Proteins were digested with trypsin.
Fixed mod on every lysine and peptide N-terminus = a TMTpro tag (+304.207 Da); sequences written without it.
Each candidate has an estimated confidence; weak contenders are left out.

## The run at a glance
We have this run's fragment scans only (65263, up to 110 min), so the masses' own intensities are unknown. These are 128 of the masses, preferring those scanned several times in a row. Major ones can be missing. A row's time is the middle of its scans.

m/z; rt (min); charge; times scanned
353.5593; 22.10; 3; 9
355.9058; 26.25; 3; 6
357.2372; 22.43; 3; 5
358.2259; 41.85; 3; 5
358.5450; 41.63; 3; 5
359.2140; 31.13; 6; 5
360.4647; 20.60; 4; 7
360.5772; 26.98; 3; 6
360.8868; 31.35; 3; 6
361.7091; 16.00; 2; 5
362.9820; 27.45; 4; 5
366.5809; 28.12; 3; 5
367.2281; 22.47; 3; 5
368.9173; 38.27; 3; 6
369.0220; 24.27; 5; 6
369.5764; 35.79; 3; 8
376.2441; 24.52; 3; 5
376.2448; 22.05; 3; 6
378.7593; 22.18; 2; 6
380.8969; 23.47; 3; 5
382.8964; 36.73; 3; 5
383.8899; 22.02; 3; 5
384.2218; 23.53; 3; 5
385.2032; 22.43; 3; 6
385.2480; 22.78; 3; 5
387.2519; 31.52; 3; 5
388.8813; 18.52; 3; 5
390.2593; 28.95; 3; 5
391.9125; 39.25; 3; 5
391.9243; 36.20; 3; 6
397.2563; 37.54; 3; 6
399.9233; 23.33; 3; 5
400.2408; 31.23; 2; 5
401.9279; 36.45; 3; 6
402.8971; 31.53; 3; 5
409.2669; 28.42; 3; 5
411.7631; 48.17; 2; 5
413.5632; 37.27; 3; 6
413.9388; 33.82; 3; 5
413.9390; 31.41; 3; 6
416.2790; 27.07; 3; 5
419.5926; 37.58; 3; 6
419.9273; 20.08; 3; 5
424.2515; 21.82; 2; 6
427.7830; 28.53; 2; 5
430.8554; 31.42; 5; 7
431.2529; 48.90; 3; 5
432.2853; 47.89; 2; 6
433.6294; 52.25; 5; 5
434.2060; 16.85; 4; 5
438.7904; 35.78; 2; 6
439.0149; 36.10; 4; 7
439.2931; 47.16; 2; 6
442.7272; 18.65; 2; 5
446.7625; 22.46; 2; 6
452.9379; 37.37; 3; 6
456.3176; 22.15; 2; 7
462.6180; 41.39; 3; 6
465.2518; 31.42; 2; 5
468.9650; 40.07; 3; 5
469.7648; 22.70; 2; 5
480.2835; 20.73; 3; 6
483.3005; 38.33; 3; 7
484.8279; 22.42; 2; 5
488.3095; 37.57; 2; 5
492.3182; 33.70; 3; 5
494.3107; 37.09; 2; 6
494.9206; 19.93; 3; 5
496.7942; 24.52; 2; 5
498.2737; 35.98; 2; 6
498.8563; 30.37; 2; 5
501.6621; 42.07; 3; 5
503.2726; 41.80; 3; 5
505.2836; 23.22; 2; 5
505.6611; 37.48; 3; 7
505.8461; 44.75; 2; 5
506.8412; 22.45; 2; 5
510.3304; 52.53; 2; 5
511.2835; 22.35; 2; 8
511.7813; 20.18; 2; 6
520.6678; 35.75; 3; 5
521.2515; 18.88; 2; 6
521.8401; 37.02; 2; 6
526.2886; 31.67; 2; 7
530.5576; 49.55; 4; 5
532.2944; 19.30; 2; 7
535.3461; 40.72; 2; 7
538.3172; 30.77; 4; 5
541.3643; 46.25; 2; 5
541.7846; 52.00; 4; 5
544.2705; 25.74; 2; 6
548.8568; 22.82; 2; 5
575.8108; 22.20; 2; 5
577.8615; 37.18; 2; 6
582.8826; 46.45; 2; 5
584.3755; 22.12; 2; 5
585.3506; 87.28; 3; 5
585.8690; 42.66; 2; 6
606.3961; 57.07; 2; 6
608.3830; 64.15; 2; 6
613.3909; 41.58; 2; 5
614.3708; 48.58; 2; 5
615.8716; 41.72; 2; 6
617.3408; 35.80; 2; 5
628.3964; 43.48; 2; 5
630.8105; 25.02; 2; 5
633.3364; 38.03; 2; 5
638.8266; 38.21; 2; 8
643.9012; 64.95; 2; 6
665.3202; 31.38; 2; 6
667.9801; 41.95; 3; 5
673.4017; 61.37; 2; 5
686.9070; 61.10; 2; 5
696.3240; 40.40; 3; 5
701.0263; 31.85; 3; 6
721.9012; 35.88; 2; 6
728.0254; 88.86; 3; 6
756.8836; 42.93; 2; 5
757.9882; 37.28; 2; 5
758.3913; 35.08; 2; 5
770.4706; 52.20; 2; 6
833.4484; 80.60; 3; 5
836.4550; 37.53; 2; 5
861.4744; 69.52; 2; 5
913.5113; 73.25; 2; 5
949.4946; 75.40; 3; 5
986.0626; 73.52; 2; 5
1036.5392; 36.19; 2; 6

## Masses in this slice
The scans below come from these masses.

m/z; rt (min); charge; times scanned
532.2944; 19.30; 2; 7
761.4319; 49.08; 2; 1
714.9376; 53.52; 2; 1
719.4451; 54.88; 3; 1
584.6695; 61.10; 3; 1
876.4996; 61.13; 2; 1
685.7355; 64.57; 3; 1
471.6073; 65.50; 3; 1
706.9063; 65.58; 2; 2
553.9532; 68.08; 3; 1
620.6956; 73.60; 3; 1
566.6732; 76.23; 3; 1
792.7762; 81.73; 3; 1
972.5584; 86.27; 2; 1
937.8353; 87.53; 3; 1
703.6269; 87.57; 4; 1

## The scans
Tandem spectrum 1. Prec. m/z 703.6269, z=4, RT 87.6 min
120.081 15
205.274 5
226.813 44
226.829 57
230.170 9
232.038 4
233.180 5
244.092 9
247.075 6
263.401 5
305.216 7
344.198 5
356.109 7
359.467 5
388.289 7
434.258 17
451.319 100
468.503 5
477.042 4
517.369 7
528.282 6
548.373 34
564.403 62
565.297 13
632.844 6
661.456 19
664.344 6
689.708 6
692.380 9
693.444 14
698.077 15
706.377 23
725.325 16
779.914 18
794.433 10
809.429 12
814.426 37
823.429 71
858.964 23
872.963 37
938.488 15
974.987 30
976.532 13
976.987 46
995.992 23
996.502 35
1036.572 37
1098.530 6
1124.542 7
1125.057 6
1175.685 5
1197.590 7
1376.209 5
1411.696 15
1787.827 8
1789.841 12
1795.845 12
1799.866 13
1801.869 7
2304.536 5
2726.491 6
Fragment ions: y1 (451.32), b11(2+) (823.43), y2 (564.40), b11-18(2+) (814.43), b12(2+) (872.96), b14(2+) 13C (996.50), b9(2+) (706.38), b14(2+) (995.99), b10(2+) (779.91), b1 (434.26), immonium F (120.08), b13(2+) (938.49), y3 (693.44), DQ internal (244.09), b16(2+) (1124.54), whole tag (305.22), b8(2+) (632.84), b3 (664.34), MD internal (247.08)
Candidate peptides: {"ETEFSRPLFFSVMDQELK": "very high"}

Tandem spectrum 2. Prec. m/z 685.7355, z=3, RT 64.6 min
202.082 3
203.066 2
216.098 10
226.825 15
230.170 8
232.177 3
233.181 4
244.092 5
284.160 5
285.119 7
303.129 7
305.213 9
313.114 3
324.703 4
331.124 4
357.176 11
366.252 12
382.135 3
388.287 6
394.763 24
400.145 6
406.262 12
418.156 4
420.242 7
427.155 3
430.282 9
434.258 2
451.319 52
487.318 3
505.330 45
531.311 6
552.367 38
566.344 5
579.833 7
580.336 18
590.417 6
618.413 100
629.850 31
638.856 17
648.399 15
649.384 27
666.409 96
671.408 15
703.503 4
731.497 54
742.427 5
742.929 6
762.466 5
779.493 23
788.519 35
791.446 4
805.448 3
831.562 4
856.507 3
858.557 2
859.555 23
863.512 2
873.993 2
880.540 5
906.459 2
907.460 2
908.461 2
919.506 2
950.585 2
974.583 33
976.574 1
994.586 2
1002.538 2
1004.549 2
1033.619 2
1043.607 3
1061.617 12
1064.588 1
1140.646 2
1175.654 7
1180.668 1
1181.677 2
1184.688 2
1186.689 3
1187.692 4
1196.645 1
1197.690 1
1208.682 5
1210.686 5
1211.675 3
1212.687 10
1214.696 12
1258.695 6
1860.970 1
Fragment ions: b3 (618.41), y3 (666.41), b4 (731.50), y1 (451.32), b2 (505.33), y2 (552.37), b5 (788.52), b7 (974.58), y3-17 (649.38), y4 (779.49), b6 (859.56), y3-18 (648.40), b8 (1061.62), b1 (406.26), LGAD internal (357.18), NT internal (216.10), whole tag (305.21), b9 (1175.65), SNT-18 internal (285.12), SNT internal (303.13), b10-18 (1258.70), a3 (590.42), y5 (880.54), GAD internal (244.09), y4-17 (762.47), a6 (831.56), GADS internal (331.12), y3-18(2+) (324.70), a4 (703.50), DSNT internal (418.16), b2-18 (487.32), SN internal (202.08), b8-18 (1043.61), y5-17 (863.51), DS internal (203.07), y6 (994.59), a8 (1033.62), y6-18 (976.57), y7-17 (1064.59), y8 (1196.65)
Candidate peptides: {"TVILGADSNTINTK": "very high"}

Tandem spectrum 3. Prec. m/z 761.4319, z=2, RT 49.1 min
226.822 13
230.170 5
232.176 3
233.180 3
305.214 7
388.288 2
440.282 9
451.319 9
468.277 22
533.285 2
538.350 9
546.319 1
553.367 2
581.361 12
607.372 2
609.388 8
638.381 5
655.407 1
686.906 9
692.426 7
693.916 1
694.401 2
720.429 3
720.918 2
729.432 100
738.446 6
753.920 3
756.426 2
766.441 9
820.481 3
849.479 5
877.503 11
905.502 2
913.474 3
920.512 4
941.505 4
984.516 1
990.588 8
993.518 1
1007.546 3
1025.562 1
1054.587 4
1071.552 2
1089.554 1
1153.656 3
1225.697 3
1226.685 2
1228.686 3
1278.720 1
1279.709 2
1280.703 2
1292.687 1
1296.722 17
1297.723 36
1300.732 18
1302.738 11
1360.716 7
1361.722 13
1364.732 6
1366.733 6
Fragment ions: precursor-64(2+) (729.43), b1 (468.28), b2 (581.36), y6-64 (877.50), a1 (440.28), y1 (451.32), y2 (538.35), b4 (766.44), y3 (609.39), y7-64 (990.59), y4-64 (692.43), whole tag (305.21), a4 (738.45), b3 (638.38), b5-64 (849.48), y7 (1054.59), b6-64 (920.51), y6 (941.51), b7-64 (1007.55), b5 (913.47), y5-64 (820.48), y4 (756.43), a2 (553.37), b7 (1071.55), b6 (984.52)
Candidate peptides: {"YLGQM[+15.9949]ASK": "very high"}

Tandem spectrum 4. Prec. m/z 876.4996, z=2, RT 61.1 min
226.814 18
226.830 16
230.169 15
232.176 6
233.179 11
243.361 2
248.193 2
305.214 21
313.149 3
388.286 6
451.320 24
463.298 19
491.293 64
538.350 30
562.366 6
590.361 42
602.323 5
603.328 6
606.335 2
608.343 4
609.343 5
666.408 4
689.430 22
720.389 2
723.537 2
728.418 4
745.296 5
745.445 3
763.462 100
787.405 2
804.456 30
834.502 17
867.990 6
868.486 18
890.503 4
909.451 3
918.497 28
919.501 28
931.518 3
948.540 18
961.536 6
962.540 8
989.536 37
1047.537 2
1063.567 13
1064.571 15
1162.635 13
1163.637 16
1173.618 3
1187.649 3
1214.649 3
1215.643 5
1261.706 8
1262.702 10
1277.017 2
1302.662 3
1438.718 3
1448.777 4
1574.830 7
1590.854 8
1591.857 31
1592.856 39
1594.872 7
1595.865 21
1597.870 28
Fragment ions: y4 (763.46), b1 (491.29), b2 (590.36), b6 (989.54), b4 (804.46), y2 (538.35), b5 13C (919.50), b5 (918.50), y1 (451.32), b3 (689.43), whole tag (305.21), a1 (463.30), y6 (948.54), y5 (834.50), y8 13C (1163.64), y7 13C (1064.57), y8 (1162.64), y7 (1063.57), y9 13C (1262.70), y9 (1261.71), a2 (562.37), a6 (961.54), precursor-17(2+) (867.99), y3 (666.41), a5 (890.50), y6-17 (931.52), PQS internal (313.15), b8 (1214.65), y4-18 (745.45)
Candidate peptides: {"WVVDNAPQSK": "very high"}

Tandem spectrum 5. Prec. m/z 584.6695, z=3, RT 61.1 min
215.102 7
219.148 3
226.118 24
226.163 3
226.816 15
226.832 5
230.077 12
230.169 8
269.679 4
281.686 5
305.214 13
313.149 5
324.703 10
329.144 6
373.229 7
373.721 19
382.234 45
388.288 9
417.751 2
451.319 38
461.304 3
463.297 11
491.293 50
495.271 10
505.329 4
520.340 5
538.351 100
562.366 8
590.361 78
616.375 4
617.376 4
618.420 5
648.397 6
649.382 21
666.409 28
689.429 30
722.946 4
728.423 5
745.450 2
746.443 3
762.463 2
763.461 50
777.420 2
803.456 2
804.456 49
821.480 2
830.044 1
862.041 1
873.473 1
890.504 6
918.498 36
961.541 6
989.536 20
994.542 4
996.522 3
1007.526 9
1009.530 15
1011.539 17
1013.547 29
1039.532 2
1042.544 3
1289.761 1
Same neutral mass as scan 4, in a different charge state and at about the same time. Recurring here: that scan's b3, b4, b5, b6, y1, y2, y3 and y4.
Fragment ions: y2 (538.35), b2 (590.36), b1 (491.29), y4 (763.46), b4 (804.46), y4(2+) (382.23), y1 (451.32), b5 (918.50), b3 (689.43), y3 (666.41), PQ internal (226.12), y3-17 (649.38), b6 (989.54), y4-17(2+) (373.72), whole tag (305.21), DN internal (230.08), a1 (463.30), y3-18(2+) (324.70), a2 (562.37), VD internal (215.10), y4-18(2+) (373.23), a5 (890.50), y3-18 (648.40), VDN internal (329.14), a6 (961.54), y2-18 (520.34), PQS internal (313.15), y2(2+) (269.68), y1(2+) (226.16), y4-17 (746.44), y4-18 (745.45), y5(2+) (417.75)
Candidate peptides: {"WVVDNAPQSK": "very high"}

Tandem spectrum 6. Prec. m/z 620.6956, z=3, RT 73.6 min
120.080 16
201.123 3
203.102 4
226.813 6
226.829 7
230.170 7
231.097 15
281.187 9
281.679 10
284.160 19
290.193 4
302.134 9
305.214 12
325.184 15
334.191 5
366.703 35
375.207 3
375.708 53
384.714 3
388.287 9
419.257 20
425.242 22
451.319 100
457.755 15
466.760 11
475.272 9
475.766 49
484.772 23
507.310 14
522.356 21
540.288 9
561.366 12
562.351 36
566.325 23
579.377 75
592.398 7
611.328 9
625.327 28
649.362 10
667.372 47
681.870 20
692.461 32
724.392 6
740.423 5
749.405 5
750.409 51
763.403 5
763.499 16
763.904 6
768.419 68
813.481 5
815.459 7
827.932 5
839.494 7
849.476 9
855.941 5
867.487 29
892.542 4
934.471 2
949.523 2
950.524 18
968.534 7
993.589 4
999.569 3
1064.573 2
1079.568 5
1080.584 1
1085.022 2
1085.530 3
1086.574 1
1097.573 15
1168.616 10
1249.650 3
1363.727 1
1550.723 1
Fragment ions: y1 (451.32), y2 (579.38), b4 (768.42), b4-18 (750.41), b3 (667.37), y2-17 (562.35), y3 (692.46), b5 (867.49), b2 (566.33), b1 (419.26), b6-18 (950.52), y4 (763.50), immonium F (120.08), TE internal (231.10), b7 (1097.57), y2-18 (561.37), whole tag (305.21), y2-17(2+) (281.68), b8 (1168.62), b3-18 (649.36), TEA internal (302.13), b5-18 (849.48), b6 (968.53), a5 (839.49), b7-18 (1079.57), a4 (740.42), y5 (892.54), y6 (993.59), TT internal (203.10), y2(2+) (290.19), TV internal (201.12)
Candidate peptides: {"NFTTVTEALQK": "very high"}

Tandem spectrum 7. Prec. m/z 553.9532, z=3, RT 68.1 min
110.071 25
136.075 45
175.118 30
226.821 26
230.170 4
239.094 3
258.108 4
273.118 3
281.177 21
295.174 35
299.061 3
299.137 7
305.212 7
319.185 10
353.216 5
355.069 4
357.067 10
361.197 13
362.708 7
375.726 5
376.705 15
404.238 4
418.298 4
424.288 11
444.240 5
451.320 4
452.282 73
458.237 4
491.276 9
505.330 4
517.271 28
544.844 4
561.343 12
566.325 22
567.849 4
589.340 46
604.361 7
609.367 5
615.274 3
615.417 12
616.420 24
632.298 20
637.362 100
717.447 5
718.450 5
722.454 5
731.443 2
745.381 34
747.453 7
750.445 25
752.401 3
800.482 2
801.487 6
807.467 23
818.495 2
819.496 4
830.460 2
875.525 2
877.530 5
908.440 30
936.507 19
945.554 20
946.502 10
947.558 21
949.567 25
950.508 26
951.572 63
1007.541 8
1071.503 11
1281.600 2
Fragment ions: b1 (452.28), b2 (589.34), immonium Y (136.08), b2(2+) (295.17), y6 (745.38), y7 (908.44), y1 (175.12), y4 (517.27), immonium H (110.07), y5 (632.30), b3(2+) (376.71), a2 (561.34), y8 (1071.50), a1 (424.29), whole tag (305.21), b4(2+) (458.24), y2-17 (273.12), y5-17 (615.27), b3 (752.40)
Candidate peptides: {"FHYYLDLNDR": "very high"}
Likely also present: ADLLTLR (2+), giving b2 (491.28), b3 (604.36), y5 (615.42), b4 (717.45), b5 (818.50)

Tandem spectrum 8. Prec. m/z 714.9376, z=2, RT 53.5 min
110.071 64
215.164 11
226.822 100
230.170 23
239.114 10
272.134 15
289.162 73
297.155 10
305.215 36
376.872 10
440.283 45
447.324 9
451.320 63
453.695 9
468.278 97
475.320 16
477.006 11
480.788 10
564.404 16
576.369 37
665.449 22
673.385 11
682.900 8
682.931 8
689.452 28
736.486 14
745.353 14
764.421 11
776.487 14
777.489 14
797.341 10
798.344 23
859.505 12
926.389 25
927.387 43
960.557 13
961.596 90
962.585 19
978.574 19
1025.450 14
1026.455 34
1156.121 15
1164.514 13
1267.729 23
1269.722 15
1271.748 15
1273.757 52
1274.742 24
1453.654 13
Fragment ions: b1 (468.28), y6 (961.60), y1 (451.32), a1 (440.28), whole tag (305.22), y3 (665.45), y2 (564.40), y4 (736.49), b6-18 (960.56), b4 (764.42), PQA internal (297.16)
Candidate peptides: {"YPQATIK": "high"}
Likely also present: GITISTTHVEYETDNR (3+), giving y2 (289.16), b2 (475.32), b3 (576.37), b4 (689.45), b5 (776.49), y6 (797.34), y7 (926.39), b7 (978.57), y8 (1025.45)

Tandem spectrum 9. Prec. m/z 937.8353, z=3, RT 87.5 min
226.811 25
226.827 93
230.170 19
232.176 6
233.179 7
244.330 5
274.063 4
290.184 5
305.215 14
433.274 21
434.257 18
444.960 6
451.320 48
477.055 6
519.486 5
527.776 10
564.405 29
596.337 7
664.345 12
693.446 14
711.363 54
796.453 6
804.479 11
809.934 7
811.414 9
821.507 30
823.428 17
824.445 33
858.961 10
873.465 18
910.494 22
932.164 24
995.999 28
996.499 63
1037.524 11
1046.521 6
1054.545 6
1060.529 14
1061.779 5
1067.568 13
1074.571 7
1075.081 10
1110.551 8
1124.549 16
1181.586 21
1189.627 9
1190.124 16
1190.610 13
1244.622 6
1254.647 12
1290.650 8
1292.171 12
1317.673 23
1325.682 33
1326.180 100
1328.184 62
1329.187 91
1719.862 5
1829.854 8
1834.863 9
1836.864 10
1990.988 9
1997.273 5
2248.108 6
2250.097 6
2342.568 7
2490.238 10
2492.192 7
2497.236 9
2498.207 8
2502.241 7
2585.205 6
The same neutral mass as scan 1, in a different charge state and at about the same time. Recurring here: that scan's b1, b3, b11(2+), b14(2+), b16(2+), y1, y2 and y3.
Fragment ions: b14(2+) 13C (996.50), y1 (451.32), y4 (821.51), y2 (564.41), b14(2+) (996.00), precursor-17(3+) (932.16), b1 (434.26), b11(2+) (823.43), y17(2+) 13C (1190.12), b16(2+) (1124.55), y3 (693.45), whole tag (305.22), y6 (1067.57), b3 (664.35), y4-17 (804.48), b6-17 (1037.52), b6(2+) (527.78), y15(2+) 13C (1075.08), b14 (1990.99), b4 (811.41), y17(2+) (1189.63), y15(2+) (1074.57), b6 (1054.55), b16 (2248.11)
Candidate peptides: {"ETEFSRPLFFSVMDQELK": "very high"}

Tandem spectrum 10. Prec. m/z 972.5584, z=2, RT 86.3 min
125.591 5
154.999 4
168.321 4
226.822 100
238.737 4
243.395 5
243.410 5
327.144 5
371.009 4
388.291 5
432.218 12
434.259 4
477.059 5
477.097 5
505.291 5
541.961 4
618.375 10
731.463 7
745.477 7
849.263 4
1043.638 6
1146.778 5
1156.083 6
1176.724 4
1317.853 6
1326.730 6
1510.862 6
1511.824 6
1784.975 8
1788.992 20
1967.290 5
Fragment ions: y3 (432.22), b3 (618.38), b4 (731.46), y13 (1510.86), y11 (1326.73), b7 (1043.64), b2 (505.29), b1 (434.26)
Candidate peptides: {"EALIQAIILQDQER": "high"}

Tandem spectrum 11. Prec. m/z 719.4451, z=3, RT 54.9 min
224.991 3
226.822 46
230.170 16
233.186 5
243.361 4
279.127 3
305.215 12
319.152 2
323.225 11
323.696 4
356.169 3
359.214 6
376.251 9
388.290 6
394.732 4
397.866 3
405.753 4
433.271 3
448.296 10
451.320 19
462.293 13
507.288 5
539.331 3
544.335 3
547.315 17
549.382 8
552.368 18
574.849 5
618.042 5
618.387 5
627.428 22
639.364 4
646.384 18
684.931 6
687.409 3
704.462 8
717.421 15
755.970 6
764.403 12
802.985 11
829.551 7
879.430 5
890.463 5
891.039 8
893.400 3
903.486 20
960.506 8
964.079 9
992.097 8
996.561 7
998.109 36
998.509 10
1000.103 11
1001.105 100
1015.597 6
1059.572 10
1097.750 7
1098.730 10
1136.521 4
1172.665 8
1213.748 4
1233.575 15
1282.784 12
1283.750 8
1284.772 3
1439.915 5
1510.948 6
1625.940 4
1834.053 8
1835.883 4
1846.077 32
Fragment ions: y6(2+) (627.43), b7 (903.49), y1 (451.32), y2 (552.37), b4 (646.38), b3 (547.32), b5 (717.42), whole tag (305.22), b11(2+) (802.99), b9 (1059.57), b1 (376.25), y4(2+) (549.38), b10 (1172.67), b8 (960.51), y12(2+) (891.04), y4 (1097.75), y9 (1510.95), y9(2+) (755.97), y7(2+) (684.93), a4 (618.39), y8 (1439.92), b2 (433.27)
Candidate peptides: {"AGNVAADGVIKTK": "very high"}

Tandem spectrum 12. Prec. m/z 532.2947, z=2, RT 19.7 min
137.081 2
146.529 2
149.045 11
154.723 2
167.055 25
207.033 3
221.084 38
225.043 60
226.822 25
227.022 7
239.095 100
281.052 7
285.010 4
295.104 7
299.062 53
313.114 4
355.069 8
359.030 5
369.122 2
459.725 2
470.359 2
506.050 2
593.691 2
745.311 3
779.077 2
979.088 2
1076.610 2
Fragment ions: no ion series assigned
Candidate peptides: no reliable match

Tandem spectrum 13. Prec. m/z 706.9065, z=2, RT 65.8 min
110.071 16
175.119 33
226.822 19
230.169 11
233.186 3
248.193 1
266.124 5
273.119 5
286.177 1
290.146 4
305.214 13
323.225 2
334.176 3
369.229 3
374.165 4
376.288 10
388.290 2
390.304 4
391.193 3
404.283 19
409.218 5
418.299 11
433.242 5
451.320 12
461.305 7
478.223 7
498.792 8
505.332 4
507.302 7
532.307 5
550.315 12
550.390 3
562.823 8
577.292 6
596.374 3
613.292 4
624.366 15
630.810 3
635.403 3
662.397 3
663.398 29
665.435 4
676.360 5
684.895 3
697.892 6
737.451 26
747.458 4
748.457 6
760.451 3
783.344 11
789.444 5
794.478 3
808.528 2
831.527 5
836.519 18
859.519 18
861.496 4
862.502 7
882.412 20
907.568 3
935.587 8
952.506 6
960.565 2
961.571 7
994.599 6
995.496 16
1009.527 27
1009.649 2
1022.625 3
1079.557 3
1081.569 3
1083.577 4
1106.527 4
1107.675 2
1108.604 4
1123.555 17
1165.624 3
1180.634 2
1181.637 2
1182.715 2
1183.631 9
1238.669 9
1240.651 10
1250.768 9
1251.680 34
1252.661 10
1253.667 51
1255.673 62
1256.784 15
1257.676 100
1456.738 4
Fragment ions: y1 (175.12), y9 (1009.53), b4 (737.45), b1 (404.28), b5 (836.52), b3 (624.37), whole tag (305.21), a1 (376.29), b6 (935.59), b2 (461.31), y4 (478.22), y8 (952.51), y5 (577.29), y7 (789.44), GYLV internal (433.24), y6 (676.36), y2-17 (273.12), y2 (290.15), y3-17 (374.17), GYL internal (334.18), a3 (596.37), b7 (1022.63), y3 (391.19), a5 (808.53), VVS internal (286.18)
Candidate peptides: {"VGYLVVSTDR": "very high"}
Likely also present: SGTLPVHQIVGMGEAYR (3+), giving y3 (409.22), b3 (550.32), b4 (663.40), b5 (760.45), y7 (783.34), b6 (859.52), y8 (882.41), y9 (995.50), y10 (1123.56), y13 (1456.74)

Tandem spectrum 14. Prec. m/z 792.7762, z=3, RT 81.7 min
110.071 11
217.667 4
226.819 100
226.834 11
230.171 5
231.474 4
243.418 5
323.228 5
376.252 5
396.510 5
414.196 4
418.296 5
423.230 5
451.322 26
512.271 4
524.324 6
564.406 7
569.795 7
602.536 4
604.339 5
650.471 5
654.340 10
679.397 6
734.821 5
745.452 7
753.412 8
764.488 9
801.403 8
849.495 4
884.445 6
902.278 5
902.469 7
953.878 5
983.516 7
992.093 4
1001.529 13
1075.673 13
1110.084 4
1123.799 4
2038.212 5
Fragment ions: y1 (451.32), b6 (1001.53), y7 (1075.67), immonium H (110.07), b3 (654.34), b4 (801.40), b5 (902.47), b7(2+) (569.80), y2 (564.41), b6-18 (983.52), b5-18 (884.45), y9-18(2+) (679.40), PSDLV internal (512.27)
Candidate peptides: {"DYAFTVHYPSDLVLK": "very high"}

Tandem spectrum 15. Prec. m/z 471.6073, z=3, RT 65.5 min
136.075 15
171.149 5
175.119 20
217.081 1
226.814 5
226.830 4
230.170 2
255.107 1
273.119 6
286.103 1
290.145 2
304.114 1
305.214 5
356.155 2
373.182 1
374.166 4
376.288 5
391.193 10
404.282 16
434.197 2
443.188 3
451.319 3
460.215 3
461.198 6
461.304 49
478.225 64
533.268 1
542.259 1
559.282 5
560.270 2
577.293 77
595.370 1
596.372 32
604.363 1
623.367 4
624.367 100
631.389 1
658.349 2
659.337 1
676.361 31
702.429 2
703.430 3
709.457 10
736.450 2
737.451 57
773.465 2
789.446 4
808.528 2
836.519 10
The same neutral mass as scan 13, in a different charge state and at about the same time. Recurring here: that scan's b5, y1, y2, y3, y4, y5, y6 and y7.
Fragment ions: b3 (624.37), y5 (577.29), y4 (478.23), b4 (737.45), b2 (461.30), a3 (596.37), y6 (676.36), y1 (175.12), b1 (404.28), immonium Y (136.08), b5 (836.52), y3 (391.19), a4 (709.46), y2-17 (273.12), y4-17 (461.20), whole tag (305.21), y5-18 (559.28), a1 (376.29), y7 (789.45), y3-17 (374.17), y4-18 (460.22), y2 (290.15), y5-17 (560.27), a5 (808.53), y6-18 (658.35), TD internal (217.08), STD-18 internal (286.10), STD internal (304.11), y3-18 (373.18), y6-17 (659.34)
Candidate peptides: {"VGYLVVSTDR": "very high"}

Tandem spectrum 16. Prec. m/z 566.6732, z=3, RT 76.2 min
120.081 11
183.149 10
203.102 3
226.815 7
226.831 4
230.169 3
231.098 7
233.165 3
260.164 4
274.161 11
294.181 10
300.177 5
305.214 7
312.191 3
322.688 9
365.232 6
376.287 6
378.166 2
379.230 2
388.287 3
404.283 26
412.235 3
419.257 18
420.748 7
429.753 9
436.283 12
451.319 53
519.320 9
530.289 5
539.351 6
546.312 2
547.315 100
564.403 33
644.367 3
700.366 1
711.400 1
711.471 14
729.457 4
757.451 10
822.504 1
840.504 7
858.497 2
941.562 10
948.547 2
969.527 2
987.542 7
Fragment ions: b2 (547.32), y1 (451.32), y2 (564.40), b1 (419.26), y3 (711.47), immonium F (120.08), b4 (757.45), PIT-18 internal (294.18), y5 (941.56), a2 (519.32), b6 (987.54), TE internal (231.10), whole tag (305.21), b2-17 (530.29), a4 (729.46), PIT internal (312.19), TE-28 internal (203.10), b3 (644.37), TEF internal (378.17), b5 (858.50), b6-18 (969.53), y4-18 (822.50)
Candidate peptides: {"NQPITEFLK": "very high"}

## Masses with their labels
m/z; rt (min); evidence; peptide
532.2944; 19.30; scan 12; no label
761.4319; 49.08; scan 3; YLGQM[+15.9949]ASK
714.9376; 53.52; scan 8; YPQATIK
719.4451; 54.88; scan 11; AGNVAADGVIKTK
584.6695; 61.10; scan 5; WVVDNAPQSK
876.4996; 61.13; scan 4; WVVDNAPQSK
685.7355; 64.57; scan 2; TVILGADSNTINTK
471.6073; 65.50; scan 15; VGYLVVSTDR
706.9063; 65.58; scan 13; VGYLVVSTDR
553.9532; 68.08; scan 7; FHYYLDLNDR
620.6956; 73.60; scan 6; NFTTVTEALQK
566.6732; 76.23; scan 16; NQPITEFLK
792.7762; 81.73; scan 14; DYAFTVHYPSDLVLK
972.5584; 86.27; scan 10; EALIQAIILQDQER
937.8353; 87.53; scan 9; ETEFSRPLFFSVMDQELK
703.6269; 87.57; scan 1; ETEFSRPLFFSVMDQELK